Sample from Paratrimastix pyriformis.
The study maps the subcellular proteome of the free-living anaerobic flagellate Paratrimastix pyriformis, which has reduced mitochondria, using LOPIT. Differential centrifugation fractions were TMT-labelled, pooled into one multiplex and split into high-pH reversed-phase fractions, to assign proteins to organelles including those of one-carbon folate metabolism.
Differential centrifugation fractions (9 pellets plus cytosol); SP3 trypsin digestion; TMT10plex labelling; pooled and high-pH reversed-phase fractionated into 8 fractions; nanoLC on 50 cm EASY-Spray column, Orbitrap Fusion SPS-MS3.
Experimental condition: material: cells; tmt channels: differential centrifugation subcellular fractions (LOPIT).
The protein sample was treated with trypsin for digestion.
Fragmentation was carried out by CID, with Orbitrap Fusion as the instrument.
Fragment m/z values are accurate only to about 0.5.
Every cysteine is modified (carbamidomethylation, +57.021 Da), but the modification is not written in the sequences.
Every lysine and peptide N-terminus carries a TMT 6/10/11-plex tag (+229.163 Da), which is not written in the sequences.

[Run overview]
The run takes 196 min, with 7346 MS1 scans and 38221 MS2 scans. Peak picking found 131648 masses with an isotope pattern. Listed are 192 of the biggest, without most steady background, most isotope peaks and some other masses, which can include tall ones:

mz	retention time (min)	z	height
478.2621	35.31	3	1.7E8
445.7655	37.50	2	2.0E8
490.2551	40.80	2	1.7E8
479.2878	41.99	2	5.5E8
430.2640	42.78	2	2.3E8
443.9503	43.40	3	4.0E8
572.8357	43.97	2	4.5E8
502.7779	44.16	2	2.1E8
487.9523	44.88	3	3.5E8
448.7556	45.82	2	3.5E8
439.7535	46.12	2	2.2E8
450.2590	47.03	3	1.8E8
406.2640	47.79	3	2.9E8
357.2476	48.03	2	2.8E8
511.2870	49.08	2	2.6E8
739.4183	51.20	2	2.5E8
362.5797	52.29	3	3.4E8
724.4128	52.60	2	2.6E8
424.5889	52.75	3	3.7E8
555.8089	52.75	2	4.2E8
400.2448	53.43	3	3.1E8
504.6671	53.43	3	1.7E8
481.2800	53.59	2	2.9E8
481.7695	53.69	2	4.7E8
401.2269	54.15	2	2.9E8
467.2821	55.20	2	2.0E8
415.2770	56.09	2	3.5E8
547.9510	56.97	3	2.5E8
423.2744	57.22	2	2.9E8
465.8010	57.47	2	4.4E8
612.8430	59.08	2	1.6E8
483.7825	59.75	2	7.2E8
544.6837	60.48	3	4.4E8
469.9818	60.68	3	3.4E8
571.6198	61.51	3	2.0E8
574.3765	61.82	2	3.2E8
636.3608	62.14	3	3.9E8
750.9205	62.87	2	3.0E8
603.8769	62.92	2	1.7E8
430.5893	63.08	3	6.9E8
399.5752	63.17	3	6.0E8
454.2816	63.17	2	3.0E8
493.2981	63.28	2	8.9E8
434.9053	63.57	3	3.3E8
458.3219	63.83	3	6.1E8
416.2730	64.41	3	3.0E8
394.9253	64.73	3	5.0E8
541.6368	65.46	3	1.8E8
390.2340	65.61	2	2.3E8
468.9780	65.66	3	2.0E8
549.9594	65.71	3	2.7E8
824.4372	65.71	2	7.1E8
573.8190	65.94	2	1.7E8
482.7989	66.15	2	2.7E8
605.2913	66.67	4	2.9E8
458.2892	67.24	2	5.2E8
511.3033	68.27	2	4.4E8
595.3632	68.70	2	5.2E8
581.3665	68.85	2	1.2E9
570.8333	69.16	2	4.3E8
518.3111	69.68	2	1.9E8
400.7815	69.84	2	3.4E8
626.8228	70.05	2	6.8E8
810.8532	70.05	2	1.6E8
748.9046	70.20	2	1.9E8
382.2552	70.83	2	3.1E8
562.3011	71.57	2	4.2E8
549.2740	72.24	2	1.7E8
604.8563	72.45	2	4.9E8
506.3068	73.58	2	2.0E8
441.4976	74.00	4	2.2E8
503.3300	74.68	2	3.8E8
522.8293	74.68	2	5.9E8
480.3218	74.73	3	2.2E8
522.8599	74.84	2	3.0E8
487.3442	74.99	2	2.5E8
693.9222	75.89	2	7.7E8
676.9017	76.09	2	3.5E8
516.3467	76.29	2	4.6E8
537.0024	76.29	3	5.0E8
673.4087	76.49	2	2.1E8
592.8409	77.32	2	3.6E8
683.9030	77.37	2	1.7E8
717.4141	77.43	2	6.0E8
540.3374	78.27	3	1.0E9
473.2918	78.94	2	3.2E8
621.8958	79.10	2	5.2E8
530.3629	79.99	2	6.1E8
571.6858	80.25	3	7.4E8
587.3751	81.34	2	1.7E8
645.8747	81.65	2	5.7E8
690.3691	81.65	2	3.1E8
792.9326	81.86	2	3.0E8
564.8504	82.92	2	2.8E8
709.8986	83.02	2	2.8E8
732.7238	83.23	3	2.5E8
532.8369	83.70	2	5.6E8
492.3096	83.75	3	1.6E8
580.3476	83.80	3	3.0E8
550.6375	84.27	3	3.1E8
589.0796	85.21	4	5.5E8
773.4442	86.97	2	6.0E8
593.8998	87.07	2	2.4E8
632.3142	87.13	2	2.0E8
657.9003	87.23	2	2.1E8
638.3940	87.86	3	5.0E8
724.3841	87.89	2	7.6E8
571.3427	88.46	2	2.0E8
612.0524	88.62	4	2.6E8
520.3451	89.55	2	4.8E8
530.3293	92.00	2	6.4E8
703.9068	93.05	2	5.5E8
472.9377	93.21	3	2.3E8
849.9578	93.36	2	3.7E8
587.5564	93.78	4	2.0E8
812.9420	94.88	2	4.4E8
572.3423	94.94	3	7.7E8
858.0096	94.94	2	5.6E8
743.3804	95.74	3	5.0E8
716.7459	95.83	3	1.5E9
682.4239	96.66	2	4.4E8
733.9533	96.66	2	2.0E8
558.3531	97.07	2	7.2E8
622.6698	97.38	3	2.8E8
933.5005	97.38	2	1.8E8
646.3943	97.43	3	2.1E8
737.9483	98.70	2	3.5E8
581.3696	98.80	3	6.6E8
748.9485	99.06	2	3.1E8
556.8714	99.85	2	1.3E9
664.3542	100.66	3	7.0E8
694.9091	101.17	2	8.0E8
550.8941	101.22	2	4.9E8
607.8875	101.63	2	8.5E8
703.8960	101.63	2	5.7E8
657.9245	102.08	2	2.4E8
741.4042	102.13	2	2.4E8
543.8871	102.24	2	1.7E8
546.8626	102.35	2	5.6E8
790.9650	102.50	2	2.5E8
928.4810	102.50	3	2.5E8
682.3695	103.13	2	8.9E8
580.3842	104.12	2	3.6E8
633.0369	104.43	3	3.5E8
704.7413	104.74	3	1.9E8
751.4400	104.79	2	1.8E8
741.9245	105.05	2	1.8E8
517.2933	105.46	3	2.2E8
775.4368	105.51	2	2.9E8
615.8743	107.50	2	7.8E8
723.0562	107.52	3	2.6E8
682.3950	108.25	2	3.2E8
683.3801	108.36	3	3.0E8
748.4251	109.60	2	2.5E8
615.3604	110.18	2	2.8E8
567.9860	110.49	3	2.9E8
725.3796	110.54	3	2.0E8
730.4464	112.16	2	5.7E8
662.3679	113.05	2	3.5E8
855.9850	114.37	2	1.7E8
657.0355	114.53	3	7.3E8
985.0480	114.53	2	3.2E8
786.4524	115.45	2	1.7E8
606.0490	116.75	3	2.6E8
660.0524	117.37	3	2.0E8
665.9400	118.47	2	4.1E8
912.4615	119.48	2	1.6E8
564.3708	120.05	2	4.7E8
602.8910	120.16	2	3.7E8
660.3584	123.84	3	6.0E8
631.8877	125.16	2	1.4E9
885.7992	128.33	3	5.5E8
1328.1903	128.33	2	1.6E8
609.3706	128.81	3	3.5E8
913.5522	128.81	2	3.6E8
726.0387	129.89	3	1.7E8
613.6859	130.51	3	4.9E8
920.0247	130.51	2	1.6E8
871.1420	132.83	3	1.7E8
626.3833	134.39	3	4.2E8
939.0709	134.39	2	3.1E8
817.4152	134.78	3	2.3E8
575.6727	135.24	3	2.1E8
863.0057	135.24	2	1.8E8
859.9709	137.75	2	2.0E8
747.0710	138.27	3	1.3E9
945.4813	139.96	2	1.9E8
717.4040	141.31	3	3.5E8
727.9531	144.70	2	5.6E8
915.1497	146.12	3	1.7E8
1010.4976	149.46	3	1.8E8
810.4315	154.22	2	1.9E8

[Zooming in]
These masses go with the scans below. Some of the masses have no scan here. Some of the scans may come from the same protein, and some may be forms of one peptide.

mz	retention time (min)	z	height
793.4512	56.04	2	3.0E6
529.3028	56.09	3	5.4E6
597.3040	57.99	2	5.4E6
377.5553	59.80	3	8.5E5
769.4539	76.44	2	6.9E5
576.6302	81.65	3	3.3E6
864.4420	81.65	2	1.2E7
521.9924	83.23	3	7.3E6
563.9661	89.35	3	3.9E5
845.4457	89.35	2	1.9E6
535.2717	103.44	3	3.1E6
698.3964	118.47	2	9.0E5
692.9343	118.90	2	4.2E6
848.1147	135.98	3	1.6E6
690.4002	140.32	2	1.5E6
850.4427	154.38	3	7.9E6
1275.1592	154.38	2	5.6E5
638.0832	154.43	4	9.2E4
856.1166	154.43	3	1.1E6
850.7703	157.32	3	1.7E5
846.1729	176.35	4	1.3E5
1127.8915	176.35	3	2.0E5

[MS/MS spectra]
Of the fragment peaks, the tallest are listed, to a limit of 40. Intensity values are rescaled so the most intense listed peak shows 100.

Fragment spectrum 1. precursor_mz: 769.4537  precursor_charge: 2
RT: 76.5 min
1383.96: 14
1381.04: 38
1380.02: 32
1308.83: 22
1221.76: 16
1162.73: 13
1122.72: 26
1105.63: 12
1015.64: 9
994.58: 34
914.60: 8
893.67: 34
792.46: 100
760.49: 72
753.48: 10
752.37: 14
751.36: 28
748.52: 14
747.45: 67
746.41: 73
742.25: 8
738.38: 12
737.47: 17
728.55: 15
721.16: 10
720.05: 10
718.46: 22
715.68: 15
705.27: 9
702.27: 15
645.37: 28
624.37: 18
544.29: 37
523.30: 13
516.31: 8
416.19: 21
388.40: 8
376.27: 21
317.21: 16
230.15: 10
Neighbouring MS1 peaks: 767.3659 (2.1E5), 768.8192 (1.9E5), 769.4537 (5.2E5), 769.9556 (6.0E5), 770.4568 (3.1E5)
Ion assignments:
mz,ion
376.27,y1
523.30,y2
624.37,y3
792.46,y5
893.67,y6
994.58,y7
1122.72,y8
1221.76,y9
317.21,b1
416.19,b2
544.29,b3
645.37,b4
746.41,b5
914.60,b7
1015.64,b8
1162.73,b9
1105.63,y8-NH3
388.40,a2
516.31,a3
718.46,a5
760.49,p-H2O++
Candidate peptides:
- SVQTTPATFK (near certain, 99%)
Protein: protein disulfide-isomerase (PAPYR_2003, A0ABQ8UVN5)

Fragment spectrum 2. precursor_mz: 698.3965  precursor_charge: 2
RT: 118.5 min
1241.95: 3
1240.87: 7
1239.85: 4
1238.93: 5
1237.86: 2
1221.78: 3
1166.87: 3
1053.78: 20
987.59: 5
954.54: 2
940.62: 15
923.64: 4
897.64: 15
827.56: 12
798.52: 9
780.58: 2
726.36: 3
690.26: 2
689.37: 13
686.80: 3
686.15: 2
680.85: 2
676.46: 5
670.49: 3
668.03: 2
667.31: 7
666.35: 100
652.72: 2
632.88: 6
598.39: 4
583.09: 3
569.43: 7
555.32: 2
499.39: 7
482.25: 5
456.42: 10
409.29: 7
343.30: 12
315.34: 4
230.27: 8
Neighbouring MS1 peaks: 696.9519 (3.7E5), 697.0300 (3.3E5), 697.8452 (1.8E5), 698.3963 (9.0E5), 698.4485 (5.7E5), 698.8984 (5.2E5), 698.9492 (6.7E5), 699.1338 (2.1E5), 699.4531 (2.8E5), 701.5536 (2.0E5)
Ion assignments:
mz,ion
409.29,y3
954.54,y8
1053.78,y9
343.30,b1
555.32,b3
987.59,b7
1221.78,b9
315.34,a1
598.39,a4
689.37,p-H2O++
Candidate peptides:
- LVLAM[+15.9949]VDFSR (near certain, 98%)
Protein: protein disulfide-isomerase (PAPYR_2003, A0ABQ8UVN5)

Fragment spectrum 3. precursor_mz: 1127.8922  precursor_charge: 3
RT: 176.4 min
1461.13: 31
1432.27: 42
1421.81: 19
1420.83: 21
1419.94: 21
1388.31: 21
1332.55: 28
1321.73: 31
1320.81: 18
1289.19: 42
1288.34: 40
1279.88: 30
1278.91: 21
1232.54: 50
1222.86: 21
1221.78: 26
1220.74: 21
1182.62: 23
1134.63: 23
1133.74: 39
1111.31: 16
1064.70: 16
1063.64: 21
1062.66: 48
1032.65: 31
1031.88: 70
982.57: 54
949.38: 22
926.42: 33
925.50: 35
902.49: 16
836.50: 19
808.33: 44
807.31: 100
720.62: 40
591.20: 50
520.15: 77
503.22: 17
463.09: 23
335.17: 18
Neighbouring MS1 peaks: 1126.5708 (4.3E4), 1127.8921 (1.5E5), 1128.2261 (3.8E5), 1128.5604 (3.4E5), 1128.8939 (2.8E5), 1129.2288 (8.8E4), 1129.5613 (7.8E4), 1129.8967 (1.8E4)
Ion assignments:
mz,ion
335.17,y2
463.09,y3
520.15,y4
591.20,y5
807.31,y7
1320.81,y11
1419.94,y12
836.50,b6
949.38,b7
1062.66,b8
1133.74,b9
1220.74,b10
925.50,b17++
1031.88,b19++
1288.34,b23++
503.22,y4-NH3
902.49,y8-H2O
808.33,y7 isotope
1063.64,b8 isotope
1420.83,y12 isotope
Candidate peptides:
- YNSAGNLLASGGADTDIIVWDVLSEAGQCR (very likely, 90%)
Protein: U3 small nucleolar RNA-associated protein 12 (PAPYR_6107, A0ABQ8UIC0)

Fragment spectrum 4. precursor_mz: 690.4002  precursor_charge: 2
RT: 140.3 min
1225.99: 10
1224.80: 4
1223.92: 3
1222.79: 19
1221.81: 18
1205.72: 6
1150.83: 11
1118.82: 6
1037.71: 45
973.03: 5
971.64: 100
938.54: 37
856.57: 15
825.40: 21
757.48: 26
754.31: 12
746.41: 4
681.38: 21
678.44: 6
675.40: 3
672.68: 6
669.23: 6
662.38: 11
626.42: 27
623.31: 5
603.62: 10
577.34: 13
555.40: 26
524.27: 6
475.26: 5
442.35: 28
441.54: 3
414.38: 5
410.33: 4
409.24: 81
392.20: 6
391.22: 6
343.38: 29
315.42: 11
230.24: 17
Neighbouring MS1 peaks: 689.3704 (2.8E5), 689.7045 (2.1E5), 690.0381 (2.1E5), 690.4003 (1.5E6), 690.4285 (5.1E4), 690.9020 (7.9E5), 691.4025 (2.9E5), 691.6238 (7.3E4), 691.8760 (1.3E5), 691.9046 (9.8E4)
Compared with scan 2, the neutral mass is about 15.99 Da lighter. The peaks in common include that scan's b1, b3 and y3. Moved by the same mass: scan 2's b7 to 971.64, b9 to 1205.72, y8 to 938.54, y9 to 1037.71.
Ion assignments:
mz,ion
409.24,y3
524.27,y4
623.31,y5
754.31,y6
825.40,y7
938.54,y8
1037.71,y9
343.38,b1
442.35,b2
555.40,b3
626.42,b4
757.48,b5
856.57,b6
971.64,b7
1118.82,b8
1205.72,b9
391.22,y3-H2O
315.42,a1
414.38,a2
681.38,p-H2O++
410.33,y3 isotope
Candidate peptides:
- LVLAMVDFSR (near certain, 99%)
Protein: protein disulfide-isomerase (PAPYR_2003, A0ABQ8UVN5)

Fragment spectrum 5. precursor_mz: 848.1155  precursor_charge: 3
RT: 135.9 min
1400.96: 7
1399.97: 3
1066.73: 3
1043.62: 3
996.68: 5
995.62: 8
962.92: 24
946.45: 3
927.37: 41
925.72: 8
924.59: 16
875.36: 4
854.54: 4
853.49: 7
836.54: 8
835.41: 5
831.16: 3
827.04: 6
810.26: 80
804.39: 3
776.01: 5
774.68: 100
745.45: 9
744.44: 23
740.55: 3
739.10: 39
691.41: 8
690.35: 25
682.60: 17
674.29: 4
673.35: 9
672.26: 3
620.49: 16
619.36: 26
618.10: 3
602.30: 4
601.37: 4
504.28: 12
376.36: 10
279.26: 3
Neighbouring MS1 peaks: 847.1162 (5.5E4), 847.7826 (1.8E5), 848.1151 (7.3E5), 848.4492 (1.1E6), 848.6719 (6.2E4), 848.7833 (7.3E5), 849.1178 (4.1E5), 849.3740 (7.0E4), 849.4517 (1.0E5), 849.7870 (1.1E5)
Ion assignments:
mz,ion
376.36,y1
504.28,y2
619.36,y3
690.35,y4
853.49,y5
924.59,y6
995.62,y7
1066.73,y8
744.44,b5
618.10,b9++
682.60,b10++
739.10,b11++
774.68,b12++
810.26,b13++
927.37,b15++
962.92,b16++
601.37,y3-H2O
602.30,y3-NH3
672.26,y4-H2O
835.41,y5-H2O
673.35,b4 or y4-NH3
836.54,y5-NH3 or b14-H2O++
691.41,y4 isotope
745.45,b5 isotope
854.54,y5 isotope
925.72,y6 isotope
996.68,y7 isotope
Candidate peptides:
- CVALAPTYEELAAAYADQK (near certain, 99%)
Protein: protein disulfide-isomerase (PAPYR_2003, A0ABQ8UVN5)

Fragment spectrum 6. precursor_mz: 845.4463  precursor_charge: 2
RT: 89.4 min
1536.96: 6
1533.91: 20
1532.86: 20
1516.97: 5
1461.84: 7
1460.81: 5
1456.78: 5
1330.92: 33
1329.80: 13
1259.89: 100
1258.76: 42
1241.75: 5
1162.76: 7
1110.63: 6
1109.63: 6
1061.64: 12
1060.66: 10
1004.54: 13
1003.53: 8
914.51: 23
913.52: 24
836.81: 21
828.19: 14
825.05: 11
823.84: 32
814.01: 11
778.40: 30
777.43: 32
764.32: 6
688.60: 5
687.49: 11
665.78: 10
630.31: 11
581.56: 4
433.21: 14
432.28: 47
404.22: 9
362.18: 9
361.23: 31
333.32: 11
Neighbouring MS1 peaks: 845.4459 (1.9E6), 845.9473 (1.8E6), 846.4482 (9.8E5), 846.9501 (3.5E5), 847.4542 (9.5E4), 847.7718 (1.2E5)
Ion assignments:
mz,ion
777.43,y7
1003.53,y9
1060.66,y10
1258.76,y12
1329.80,y13
665.78,y13++
361.23,b1
432.28,b2
630.31,b4
687.49,b5
913.52,b7
1109.63,b9
1241.75,y12-NH3
333.32,a1
404.22,a2
836.81,p-H2O++
362.18,b1 isotope
433.21,b2 isotope
688.60,b5 isotope
Candidate peptides:
- MAPTGPEPVTGTFR (very likely, 90%)
Protein: Glucodextranase-like C-terminal domain-containing protein (PAPYR_3506, A0ABQ8USX3)

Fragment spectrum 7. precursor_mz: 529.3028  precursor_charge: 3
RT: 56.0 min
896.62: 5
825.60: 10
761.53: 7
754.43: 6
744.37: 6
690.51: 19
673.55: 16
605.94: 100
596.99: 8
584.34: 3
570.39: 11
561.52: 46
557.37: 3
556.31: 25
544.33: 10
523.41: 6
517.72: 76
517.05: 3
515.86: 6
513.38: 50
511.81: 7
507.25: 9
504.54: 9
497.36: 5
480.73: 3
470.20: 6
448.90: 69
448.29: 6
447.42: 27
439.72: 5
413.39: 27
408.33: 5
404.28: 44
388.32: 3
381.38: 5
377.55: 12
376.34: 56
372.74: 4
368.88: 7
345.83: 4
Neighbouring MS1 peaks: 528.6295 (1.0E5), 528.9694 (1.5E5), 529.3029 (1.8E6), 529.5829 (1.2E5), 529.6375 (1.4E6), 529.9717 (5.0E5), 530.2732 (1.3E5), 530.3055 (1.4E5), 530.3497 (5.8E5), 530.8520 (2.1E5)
Ion assignments:
mz,ion
376.34,y1
447.42,y2
561.52,y3
690.51,y4
345.83,y4++
761.53,y5
381.38,y5++
515.86,y8++
388.32,b2
556.31,b4
754.43,b6
825.60,b7
413.39,b7++
896.62,b8
448.90,b8++
513.38,b9++
570.39,b10++
605.94,b11++
544.33,y3-NH3
673.55,y4-NH3
368.88,b6-H2O++
404.28,b7-H2O++
504.54,b9-H2O++
596.99,b11-H2O++
448.29,y2 isotope
557.37,b4 isotope
Candidate peptides:
- SAPAPTAAENAK (near certain, 99%)
Protein: protein disulfide-isomerase (PAPYR_2003, A0ABQ8UVN5)

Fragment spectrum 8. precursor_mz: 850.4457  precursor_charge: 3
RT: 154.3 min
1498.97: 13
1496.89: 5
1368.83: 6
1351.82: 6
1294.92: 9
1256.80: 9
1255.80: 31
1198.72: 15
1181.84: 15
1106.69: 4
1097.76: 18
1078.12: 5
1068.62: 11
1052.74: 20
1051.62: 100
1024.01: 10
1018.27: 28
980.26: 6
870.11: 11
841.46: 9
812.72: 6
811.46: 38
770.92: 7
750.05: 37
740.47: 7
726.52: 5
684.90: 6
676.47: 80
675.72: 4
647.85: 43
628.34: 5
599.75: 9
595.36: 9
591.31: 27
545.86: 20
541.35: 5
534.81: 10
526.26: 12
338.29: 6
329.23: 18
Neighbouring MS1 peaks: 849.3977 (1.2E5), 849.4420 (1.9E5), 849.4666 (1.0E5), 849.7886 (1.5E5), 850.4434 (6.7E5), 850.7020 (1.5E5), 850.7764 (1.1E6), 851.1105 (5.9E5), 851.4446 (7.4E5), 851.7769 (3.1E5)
Ion assignments:
mz,ion
338.29,y2
595.36,y5
726.52,y6
841.46,y7
1051.62,y9
1198.72,y10
599.75,y10++
1255.80,y11
628.34,y11++
1368.83,y12
684.90,y12++
870.11,y15++
329.23,b1
740.47,b5
811.46,b6
1068.62,b8
534.81,b8++
1181.84,b9
1294.92,b10
647.85,b10++
1351.82,b11
676.47,b11++
1498.97,b12
750.05,b12++
1106.69,b19++
812.72,y14-H2O++
1097.76,b19-H2O++
526.26,y9++ or a3
1052.74,y9 isotope
1256.80,y11 isotope
Candidate peptides:
- VPQADAPCIIGFPIDMGTVYR (near certain, 99%)
Protein: protein disulfide-isomerase (PAPYR_2003, A0ABQ8UVN5)

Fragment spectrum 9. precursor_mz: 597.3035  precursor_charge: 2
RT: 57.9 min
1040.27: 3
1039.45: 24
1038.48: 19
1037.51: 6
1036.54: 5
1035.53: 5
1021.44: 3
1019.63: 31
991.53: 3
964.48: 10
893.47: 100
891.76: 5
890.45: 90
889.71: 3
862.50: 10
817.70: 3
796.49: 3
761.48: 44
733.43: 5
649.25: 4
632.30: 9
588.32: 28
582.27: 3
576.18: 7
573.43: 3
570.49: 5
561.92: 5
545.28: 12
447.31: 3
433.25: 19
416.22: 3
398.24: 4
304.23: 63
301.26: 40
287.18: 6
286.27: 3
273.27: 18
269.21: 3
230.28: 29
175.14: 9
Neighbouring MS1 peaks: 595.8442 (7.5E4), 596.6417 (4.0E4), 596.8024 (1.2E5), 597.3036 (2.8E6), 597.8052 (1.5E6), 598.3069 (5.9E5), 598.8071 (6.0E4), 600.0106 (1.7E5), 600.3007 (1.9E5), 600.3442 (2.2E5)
Ion assignments:
mz,ion
175.14,y1
304.23,y2
433.25,y3
649.25,y5
796.49,y6
893.47,y7
447.31,y7++
301.26,b1
398.24,b2
761.48,b5
890.45,b6
1019.63,b7
286.27,y2-H2O
287.18,y2-NH3
416.22,y3-NH3
273.27,a1
733.43,a5
862.50,a6
991.53,a7
545.28,b3 or y4-NH3
632.30,y5-NH3 or b4
588.32,p-H2O++
Candidate peptides:
- APFSEEER (near certain, 99%)
Protein: U3 small nucleolar RNA-associated protein 12 (PAPYR_6107, A0ABQ8UIC0)

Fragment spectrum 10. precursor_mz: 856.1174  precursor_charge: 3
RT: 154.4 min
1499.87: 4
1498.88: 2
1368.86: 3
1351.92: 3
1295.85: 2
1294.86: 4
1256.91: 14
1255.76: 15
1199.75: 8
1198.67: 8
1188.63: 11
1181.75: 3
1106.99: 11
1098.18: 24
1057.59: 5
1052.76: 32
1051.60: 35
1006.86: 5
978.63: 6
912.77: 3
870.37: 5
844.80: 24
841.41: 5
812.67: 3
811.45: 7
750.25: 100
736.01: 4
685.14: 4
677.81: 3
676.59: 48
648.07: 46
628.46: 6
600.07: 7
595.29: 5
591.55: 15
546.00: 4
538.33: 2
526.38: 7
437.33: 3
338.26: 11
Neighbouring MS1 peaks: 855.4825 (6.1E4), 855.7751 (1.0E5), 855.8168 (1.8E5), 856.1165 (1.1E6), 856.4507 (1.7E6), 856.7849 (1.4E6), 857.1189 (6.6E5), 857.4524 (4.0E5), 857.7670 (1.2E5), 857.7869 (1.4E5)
Ion assignments:
mz,ion
338.26,y2
437.33,y3
538.33,y4
595.29,y5
1006.86,y18++
811.45,b6
1181.75,b9
591.55,b9++
1294.86,b10
648.07,b10++
1351.92,b11
676.59,b11++
1498.88,b12
750.25,b12++
912.77,b15++
1051.60,b8-NH3
526.38,a3
1295.85,b10 isotope
Candidate peptides:
- VPQADAPCIIGFPIDM[+15.9949]GTVYR via the M+1 peak (very likely, 85%)
Protein: protein disulfide-isomerase (PAPYR_2003, A0ABQ8UVN5)

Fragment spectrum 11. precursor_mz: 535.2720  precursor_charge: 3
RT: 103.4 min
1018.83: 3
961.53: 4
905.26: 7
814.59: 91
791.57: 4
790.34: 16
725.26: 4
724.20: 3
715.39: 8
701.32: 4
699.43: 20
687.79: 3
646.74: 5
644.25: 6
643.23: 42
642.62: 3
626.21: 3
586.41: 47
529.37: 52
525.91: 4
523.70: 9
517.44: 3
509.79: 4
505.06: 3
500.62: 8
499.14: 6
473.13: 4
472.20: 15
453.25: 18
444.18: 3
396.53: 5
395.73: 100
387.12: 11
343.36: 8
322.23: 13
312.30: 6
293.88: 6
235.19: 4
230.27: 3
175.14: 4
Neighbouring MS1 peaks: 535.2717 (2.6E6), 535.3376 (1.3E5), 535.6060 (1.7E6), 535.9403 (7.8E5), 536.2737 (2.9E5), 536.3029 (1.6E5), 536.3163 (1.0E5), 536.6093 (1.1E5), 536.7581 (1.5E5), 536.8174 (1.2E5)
Ion assignments:
mz,ion
175.14,y1
312.30,y2
472.20,y3
643.23,y5
322.23,y5++
790.34,y6
395.73,y6++
905.26,y7
453.25,y7++
343.36,b1
529.37,b2
586.41,b3
699.43,b4
814.59,b5
961.53,b6
646.74,b9++
715.39,b10++
444.18,y7-H2O++
387.12,y6-NH3++ or y6-H2O++
473.13,y3 isotope
644.25,y5 isotope
Candidate peptides:
- IWGLDFGNCHR (near certain, 99%)
Protein: U3 small nucleolar RNA-associated protein 12 (PAPYR_6107, A0ABQ8UIC0)

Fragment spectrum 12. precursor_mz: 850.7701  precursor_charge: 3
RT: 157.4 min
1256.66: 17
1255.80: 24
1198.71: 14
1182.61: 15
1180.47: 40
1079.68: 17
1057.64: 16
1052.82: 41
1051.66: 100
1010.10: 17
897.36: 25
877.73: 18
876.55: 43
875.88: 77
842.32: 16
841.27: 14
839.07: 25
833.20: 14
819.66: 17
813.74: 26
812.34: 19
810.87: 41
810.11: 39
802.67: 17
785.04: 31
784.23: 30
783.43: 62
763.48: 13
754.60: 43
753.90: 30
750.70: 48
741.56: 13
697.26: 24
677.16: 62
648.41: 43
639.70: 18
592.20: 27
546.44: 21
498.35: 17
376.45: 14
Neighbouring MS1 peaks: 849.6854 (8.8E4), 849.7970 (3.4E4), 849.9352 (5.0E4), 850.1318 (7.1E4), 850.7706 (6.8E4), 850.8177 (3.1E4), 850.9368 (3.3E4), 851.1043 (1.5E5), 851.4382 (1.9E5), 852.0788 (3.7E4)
Compared with scan 8, this peptide measures about 0.97 Da heavier. Shared peaks include that scan's y7, y9, y10 and y11.
Ion assignments:
mz,ion
841.27,y7
1051.66,y9
1198.71,y10
1255.80,y11
1182.61,b9
592.20,b9++
648.41,b10++
677.16,b11++
750.70,b12++
1057.64,b18++
639.70,b10-H2O++
741.56,b5 or y13++
1052.82,y9 isotope
1256.66,y11 isotope
Candidate peptides:
- VPQ[+0.9840]ADAPCIIGFPIDMGTVYR (likely, 80%)
Protein: protein disulfide-isomerase (PAPYR_2003, A0ABQ8UVN5), if the peptide is right

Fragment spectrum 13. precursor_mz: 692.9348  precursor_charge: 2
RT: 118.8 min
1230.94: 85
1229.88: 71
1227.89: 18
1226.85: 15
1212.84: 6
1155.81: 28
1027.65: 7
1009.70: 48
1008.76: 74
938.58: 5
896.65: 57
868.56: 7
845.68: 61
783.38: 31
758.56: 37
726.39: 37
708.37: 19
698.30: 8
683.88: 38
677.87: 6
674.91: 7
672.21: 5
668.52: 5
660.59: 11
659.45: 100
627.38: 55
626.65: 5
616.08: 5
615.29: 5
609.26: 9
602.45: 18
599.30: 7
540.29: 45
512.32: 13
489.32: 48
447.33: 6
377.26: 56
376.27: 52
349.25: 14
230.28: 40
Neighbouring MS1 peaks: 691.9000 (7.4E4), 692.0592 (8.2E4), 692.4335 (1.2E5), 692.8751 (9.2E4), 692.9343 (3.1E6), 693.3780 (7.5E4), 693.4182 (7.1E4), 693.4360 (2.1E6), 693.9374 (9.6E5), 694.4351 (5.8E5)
Ion assignments:
mz,ion
376.27,y1
489.32,y2
602.45,y3
659.45,y4
758.56,y5
845.68,y6
1008.76,y7
377.26,b1
540.29,b2
627.38,b3
726.39,b4
783.38,b5
896.65,b6
609.26,b3-H2O
708.37,b4-H2O
349.25,a1
512.32,a2
599.30,a3
868.56,a6
683.88,p-H2O++
660.59,y4 isotope
Candidate peptides:
- FYSVGLLK (near certain, 99%)
Protein: U3 small nucleolar RNA-associated protein 12 (PAPYR_6107, A0ABQ8UIC0)

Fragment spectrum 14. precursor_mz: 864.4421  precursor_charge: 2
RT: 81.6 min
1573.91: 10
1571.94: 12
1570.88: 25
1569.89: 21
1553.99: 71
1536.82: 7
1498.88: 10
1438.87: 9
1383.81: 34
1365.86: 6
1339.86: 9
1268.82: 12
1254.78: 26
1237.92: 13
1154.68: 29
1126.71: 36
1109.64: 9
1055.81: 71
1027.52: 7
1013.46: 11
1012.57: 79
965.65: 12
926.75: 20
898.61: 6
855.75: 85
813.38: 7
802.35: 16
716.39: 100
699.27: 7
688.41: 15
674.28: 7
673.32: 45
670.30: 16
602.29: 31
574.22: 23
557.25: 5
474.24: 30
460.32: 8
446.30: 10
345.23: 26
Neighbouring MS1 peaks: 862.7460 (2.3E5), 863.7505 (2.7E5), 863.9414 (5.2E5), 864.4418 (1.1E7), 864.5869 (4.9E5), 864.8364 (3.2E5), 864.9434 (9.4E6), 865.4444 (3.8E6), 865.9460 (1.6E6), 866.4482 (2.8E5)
Ion assignments:
mz,ion
460.32,y4
673.32,y6
802.35,y7
1012.57,y9
1126.71,y10
1254.78,y11
1383.81,y12
345.23,b1
474.24,b2
602.29,b3
716.39,b4
813.38,b5
926.75,b6
1055.81,b7
1154.68,b8
1268.82,b9
1339.86,b10
1438.87,b11
1553.99,b12
557.25,y5-NH3
1109.64,y10-NH3
1365.86,y12-H2O
699.27,b4-NH3
1536.82,b12-NH3
446.30,a2
688.41,a4
1027.52,a7
574.22,y5 or a3
855.75,p-H2O++
674.28,y6 isotope
1013.46,y9 isotope
Candidate peptides:
- DEQNPLEVNAVDR (near certain, 99%)
Protein: protein disulfide-isomerase (PAPYR_2003, A0ABQ8UVN5)

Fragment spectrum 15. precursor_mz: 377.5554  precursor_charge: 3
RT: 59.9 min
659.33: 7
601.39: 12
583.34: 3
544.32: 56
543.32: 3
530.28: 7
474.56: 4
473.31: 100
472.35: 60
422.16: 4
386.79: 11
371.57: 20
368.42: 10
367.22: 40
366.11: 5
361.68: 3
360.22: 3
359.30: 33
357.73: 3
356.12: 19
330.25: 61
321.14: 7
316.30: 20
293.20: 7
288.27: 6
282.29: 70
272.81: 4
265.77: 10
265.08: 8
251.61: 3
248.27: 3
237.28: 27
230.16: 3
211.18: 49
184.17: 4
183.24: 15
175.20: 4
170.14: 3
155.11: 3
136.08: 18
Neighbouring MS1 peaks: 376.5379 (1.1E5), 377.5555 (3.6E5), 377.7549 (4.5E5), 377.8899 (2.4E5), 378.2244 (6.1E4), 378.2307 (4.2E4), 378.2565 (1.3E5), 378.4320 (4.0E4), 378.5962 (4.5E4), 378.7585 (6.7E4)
Ion assignments:
mz,ion
175.20,y1
288.27,y2
359.30,y3
472.35,y4
601.39,y5
367.22,b1
530.28,b2
265.77,b2++
659.33,b3
330.25,b3++
386.79,b4++
422.16,b5++
583.34,y5-H2O
371.57,p-H2O+++
136.08,imm(Y)
360.22,y3 isotope
368.42,b1 isotope
Candidate peptides:
- HYELALR (near certain, 99%)
Protein: U3 small nucleolar RNA-associated protein 12 (PAPYR_6107, A0ABQ8UIC0)

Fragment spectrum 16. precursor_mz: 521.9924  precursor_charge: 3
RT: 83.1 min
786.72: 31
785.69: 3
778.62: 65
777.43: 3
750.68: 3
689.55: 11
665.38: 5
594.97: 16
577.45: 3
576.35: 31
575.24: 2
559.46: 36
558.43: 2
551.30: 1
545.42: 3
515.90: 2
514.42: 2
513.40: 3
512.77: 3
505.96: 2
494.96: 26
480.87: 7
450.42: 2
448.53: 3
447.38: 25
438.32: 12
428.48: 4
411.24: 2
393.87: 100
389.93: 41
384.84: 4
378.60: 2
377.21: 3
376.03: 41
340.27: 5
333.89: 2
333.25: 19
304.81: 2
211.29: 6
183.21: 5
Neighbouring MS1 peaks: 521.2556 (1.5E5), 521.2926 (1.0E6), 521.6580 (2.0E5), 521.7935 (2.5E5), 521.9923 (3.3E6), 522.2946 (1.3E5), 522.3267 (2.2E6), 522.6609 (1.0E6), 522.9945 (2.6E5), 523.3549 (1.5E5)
Ion assignments:
mz,ion
376.03,y1
447.38,y2
576.35,y3
689.55,y4
786.72,y5
393.87,y5++
665.38,b5
333.25,b5++
778.62,b6
389.93,b6++
494.96,b8++
559.46,b9++
594.97,b10++
558.43,y3-H2O
384.84,y5-H2O++
438.32,b2 or b7++
377.21,y1 isotope
448.53,y2 isotope
577.45,y3 isotope
Candidate peptides:
- AHLGGLPLEAK (near certain, 99%)
Protein: Uncharacterized protein (PAPYR_4739, A0ABQ8ULA1)

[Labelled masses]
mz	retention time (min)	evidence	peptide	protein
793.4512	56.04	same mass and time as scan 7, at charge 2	SAPAPTAAENAK	protein disulfide-isomerase (A0ABQ8UVN5)
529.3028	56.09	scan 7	SAPAPTAAENAK	protein disulfide-isomerase (A0ABQ8UVN5)
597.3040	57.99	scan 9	APFSEEER	U3 small nucleolar RNA-associated protein 12 (A0ABQ8UIC0)
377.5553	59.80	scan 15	HYELALR	U3 small nucleolar RNA-associated protein 12 (A0ABQ8UIC0)
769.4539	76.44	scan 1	SVQTTPATFK	protein disulfide-isomerase (A0ABQ8UVN5)
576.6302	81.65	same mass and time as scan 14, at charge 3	DEQNPLEVNAVDR	protein disulfide-isomerase (A0ABQ8UVN5)
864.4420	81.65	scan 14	DEQNPLEVNAVDR	protein disulfide-isomerase (A0ABQ8UVN5)
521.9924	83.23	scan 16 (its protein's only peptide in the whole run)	AHLGGLPLEAK	Uncharacterized protein (A0ABQ8ULA1) (rests on one peptide)
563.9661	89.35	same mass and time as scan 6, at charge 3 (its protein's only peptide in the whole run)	MAPTGPEPVTGTFR	Glucodextranase-like C-terminal domain-containing protein (A0ABQ8USX3) (rests on one peptide)
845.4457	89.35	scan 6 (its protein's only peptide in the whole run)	MAPTGPEPVTGTFR	Glucodextranase-like C-terminal domain-containing protein (A0ABQ8USX3) (rests on one peptide)
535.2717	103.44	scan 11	IWGLDFGNCHR	U3 small nucleolar RNA-associated protein 12 (A0ABQ8UIC0)
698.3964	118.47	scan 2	LVLAM[+15.9949]VDFSR	protein disulfide-isomerase (A0ABQ8UVN5)
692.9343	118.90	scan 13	FYSVGLLK	U3 small nucleolar RNA-associated protein 12 (A0ABQ8UIC0)
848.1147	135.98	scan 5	CVALAPTYEELAAAYADQK	protein disulfide-isomerase (A0ABQ8UVN5)
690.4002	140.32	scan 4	LVLAMVDFSR	protein disulfide-isomerase (A0ABQ8UVN5)
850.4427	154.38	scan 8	VPQADAPCIIGFPIDMGTVYR	protein disulfide-isomerase (A0ABQ8UVN5)
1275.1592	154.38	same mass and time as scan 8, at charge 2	VPQADAPCIIGFPIDMGTVYR	protein disulfide-isomerase (A0ABQ8UVN5)
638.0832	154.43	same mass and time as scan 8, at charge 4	VPQADAPCIIGFPIDMGTVYR	protein disulfide-isomerase (A0ABQ8UVN5)
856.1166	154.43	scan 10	VPQADAPCIIGFPIDM[+15.9949]GTVYR via the M+1 peak	protein disulfide-isomerase (A0ABQ8UVN5)
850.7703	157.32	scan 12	VPQ[+0.9840]ADAPCIIGFPIDMGTVYR (uncertain)	protein disulfide-isomerase (A0ABQ8UVN5), if the peptide is right
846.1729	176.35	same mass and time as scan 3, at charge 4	YNSAGNLLASGGADTDIIVWDVLSEAGQCR	U3 small nucleolar RNA-associated protein 12 (A0ABQ8UIC0)
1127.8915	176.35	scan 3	YNSAGNLLASGGADTDIIVWDVLSEAGQCR	U3 small nucleolar RNA-associated protein 12 (A0ABQ8UIC0)

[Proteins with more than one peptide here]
- Scans 1, 2, 4, 5, 7, 8, 10 and 14: 6 peptides of protein disulfide-isomerase (PAPYR_2003, A0ABQ8UVN5). These scans cover residues 248-257, 311-331, 335-347, 363-374, 418-436 and 473-482 of its 505 residues. Scan 12 may belong here too.
- Scans 3, 9, 11, 13 and 15: 5 peptides of U3 small nucleolar RNA-associated protein 12 (PAPYR_6107, A0ABQ8UIC0). These scans cover residues 128-157, 236-250, 490-497 and 919-929 of its 1274 residues.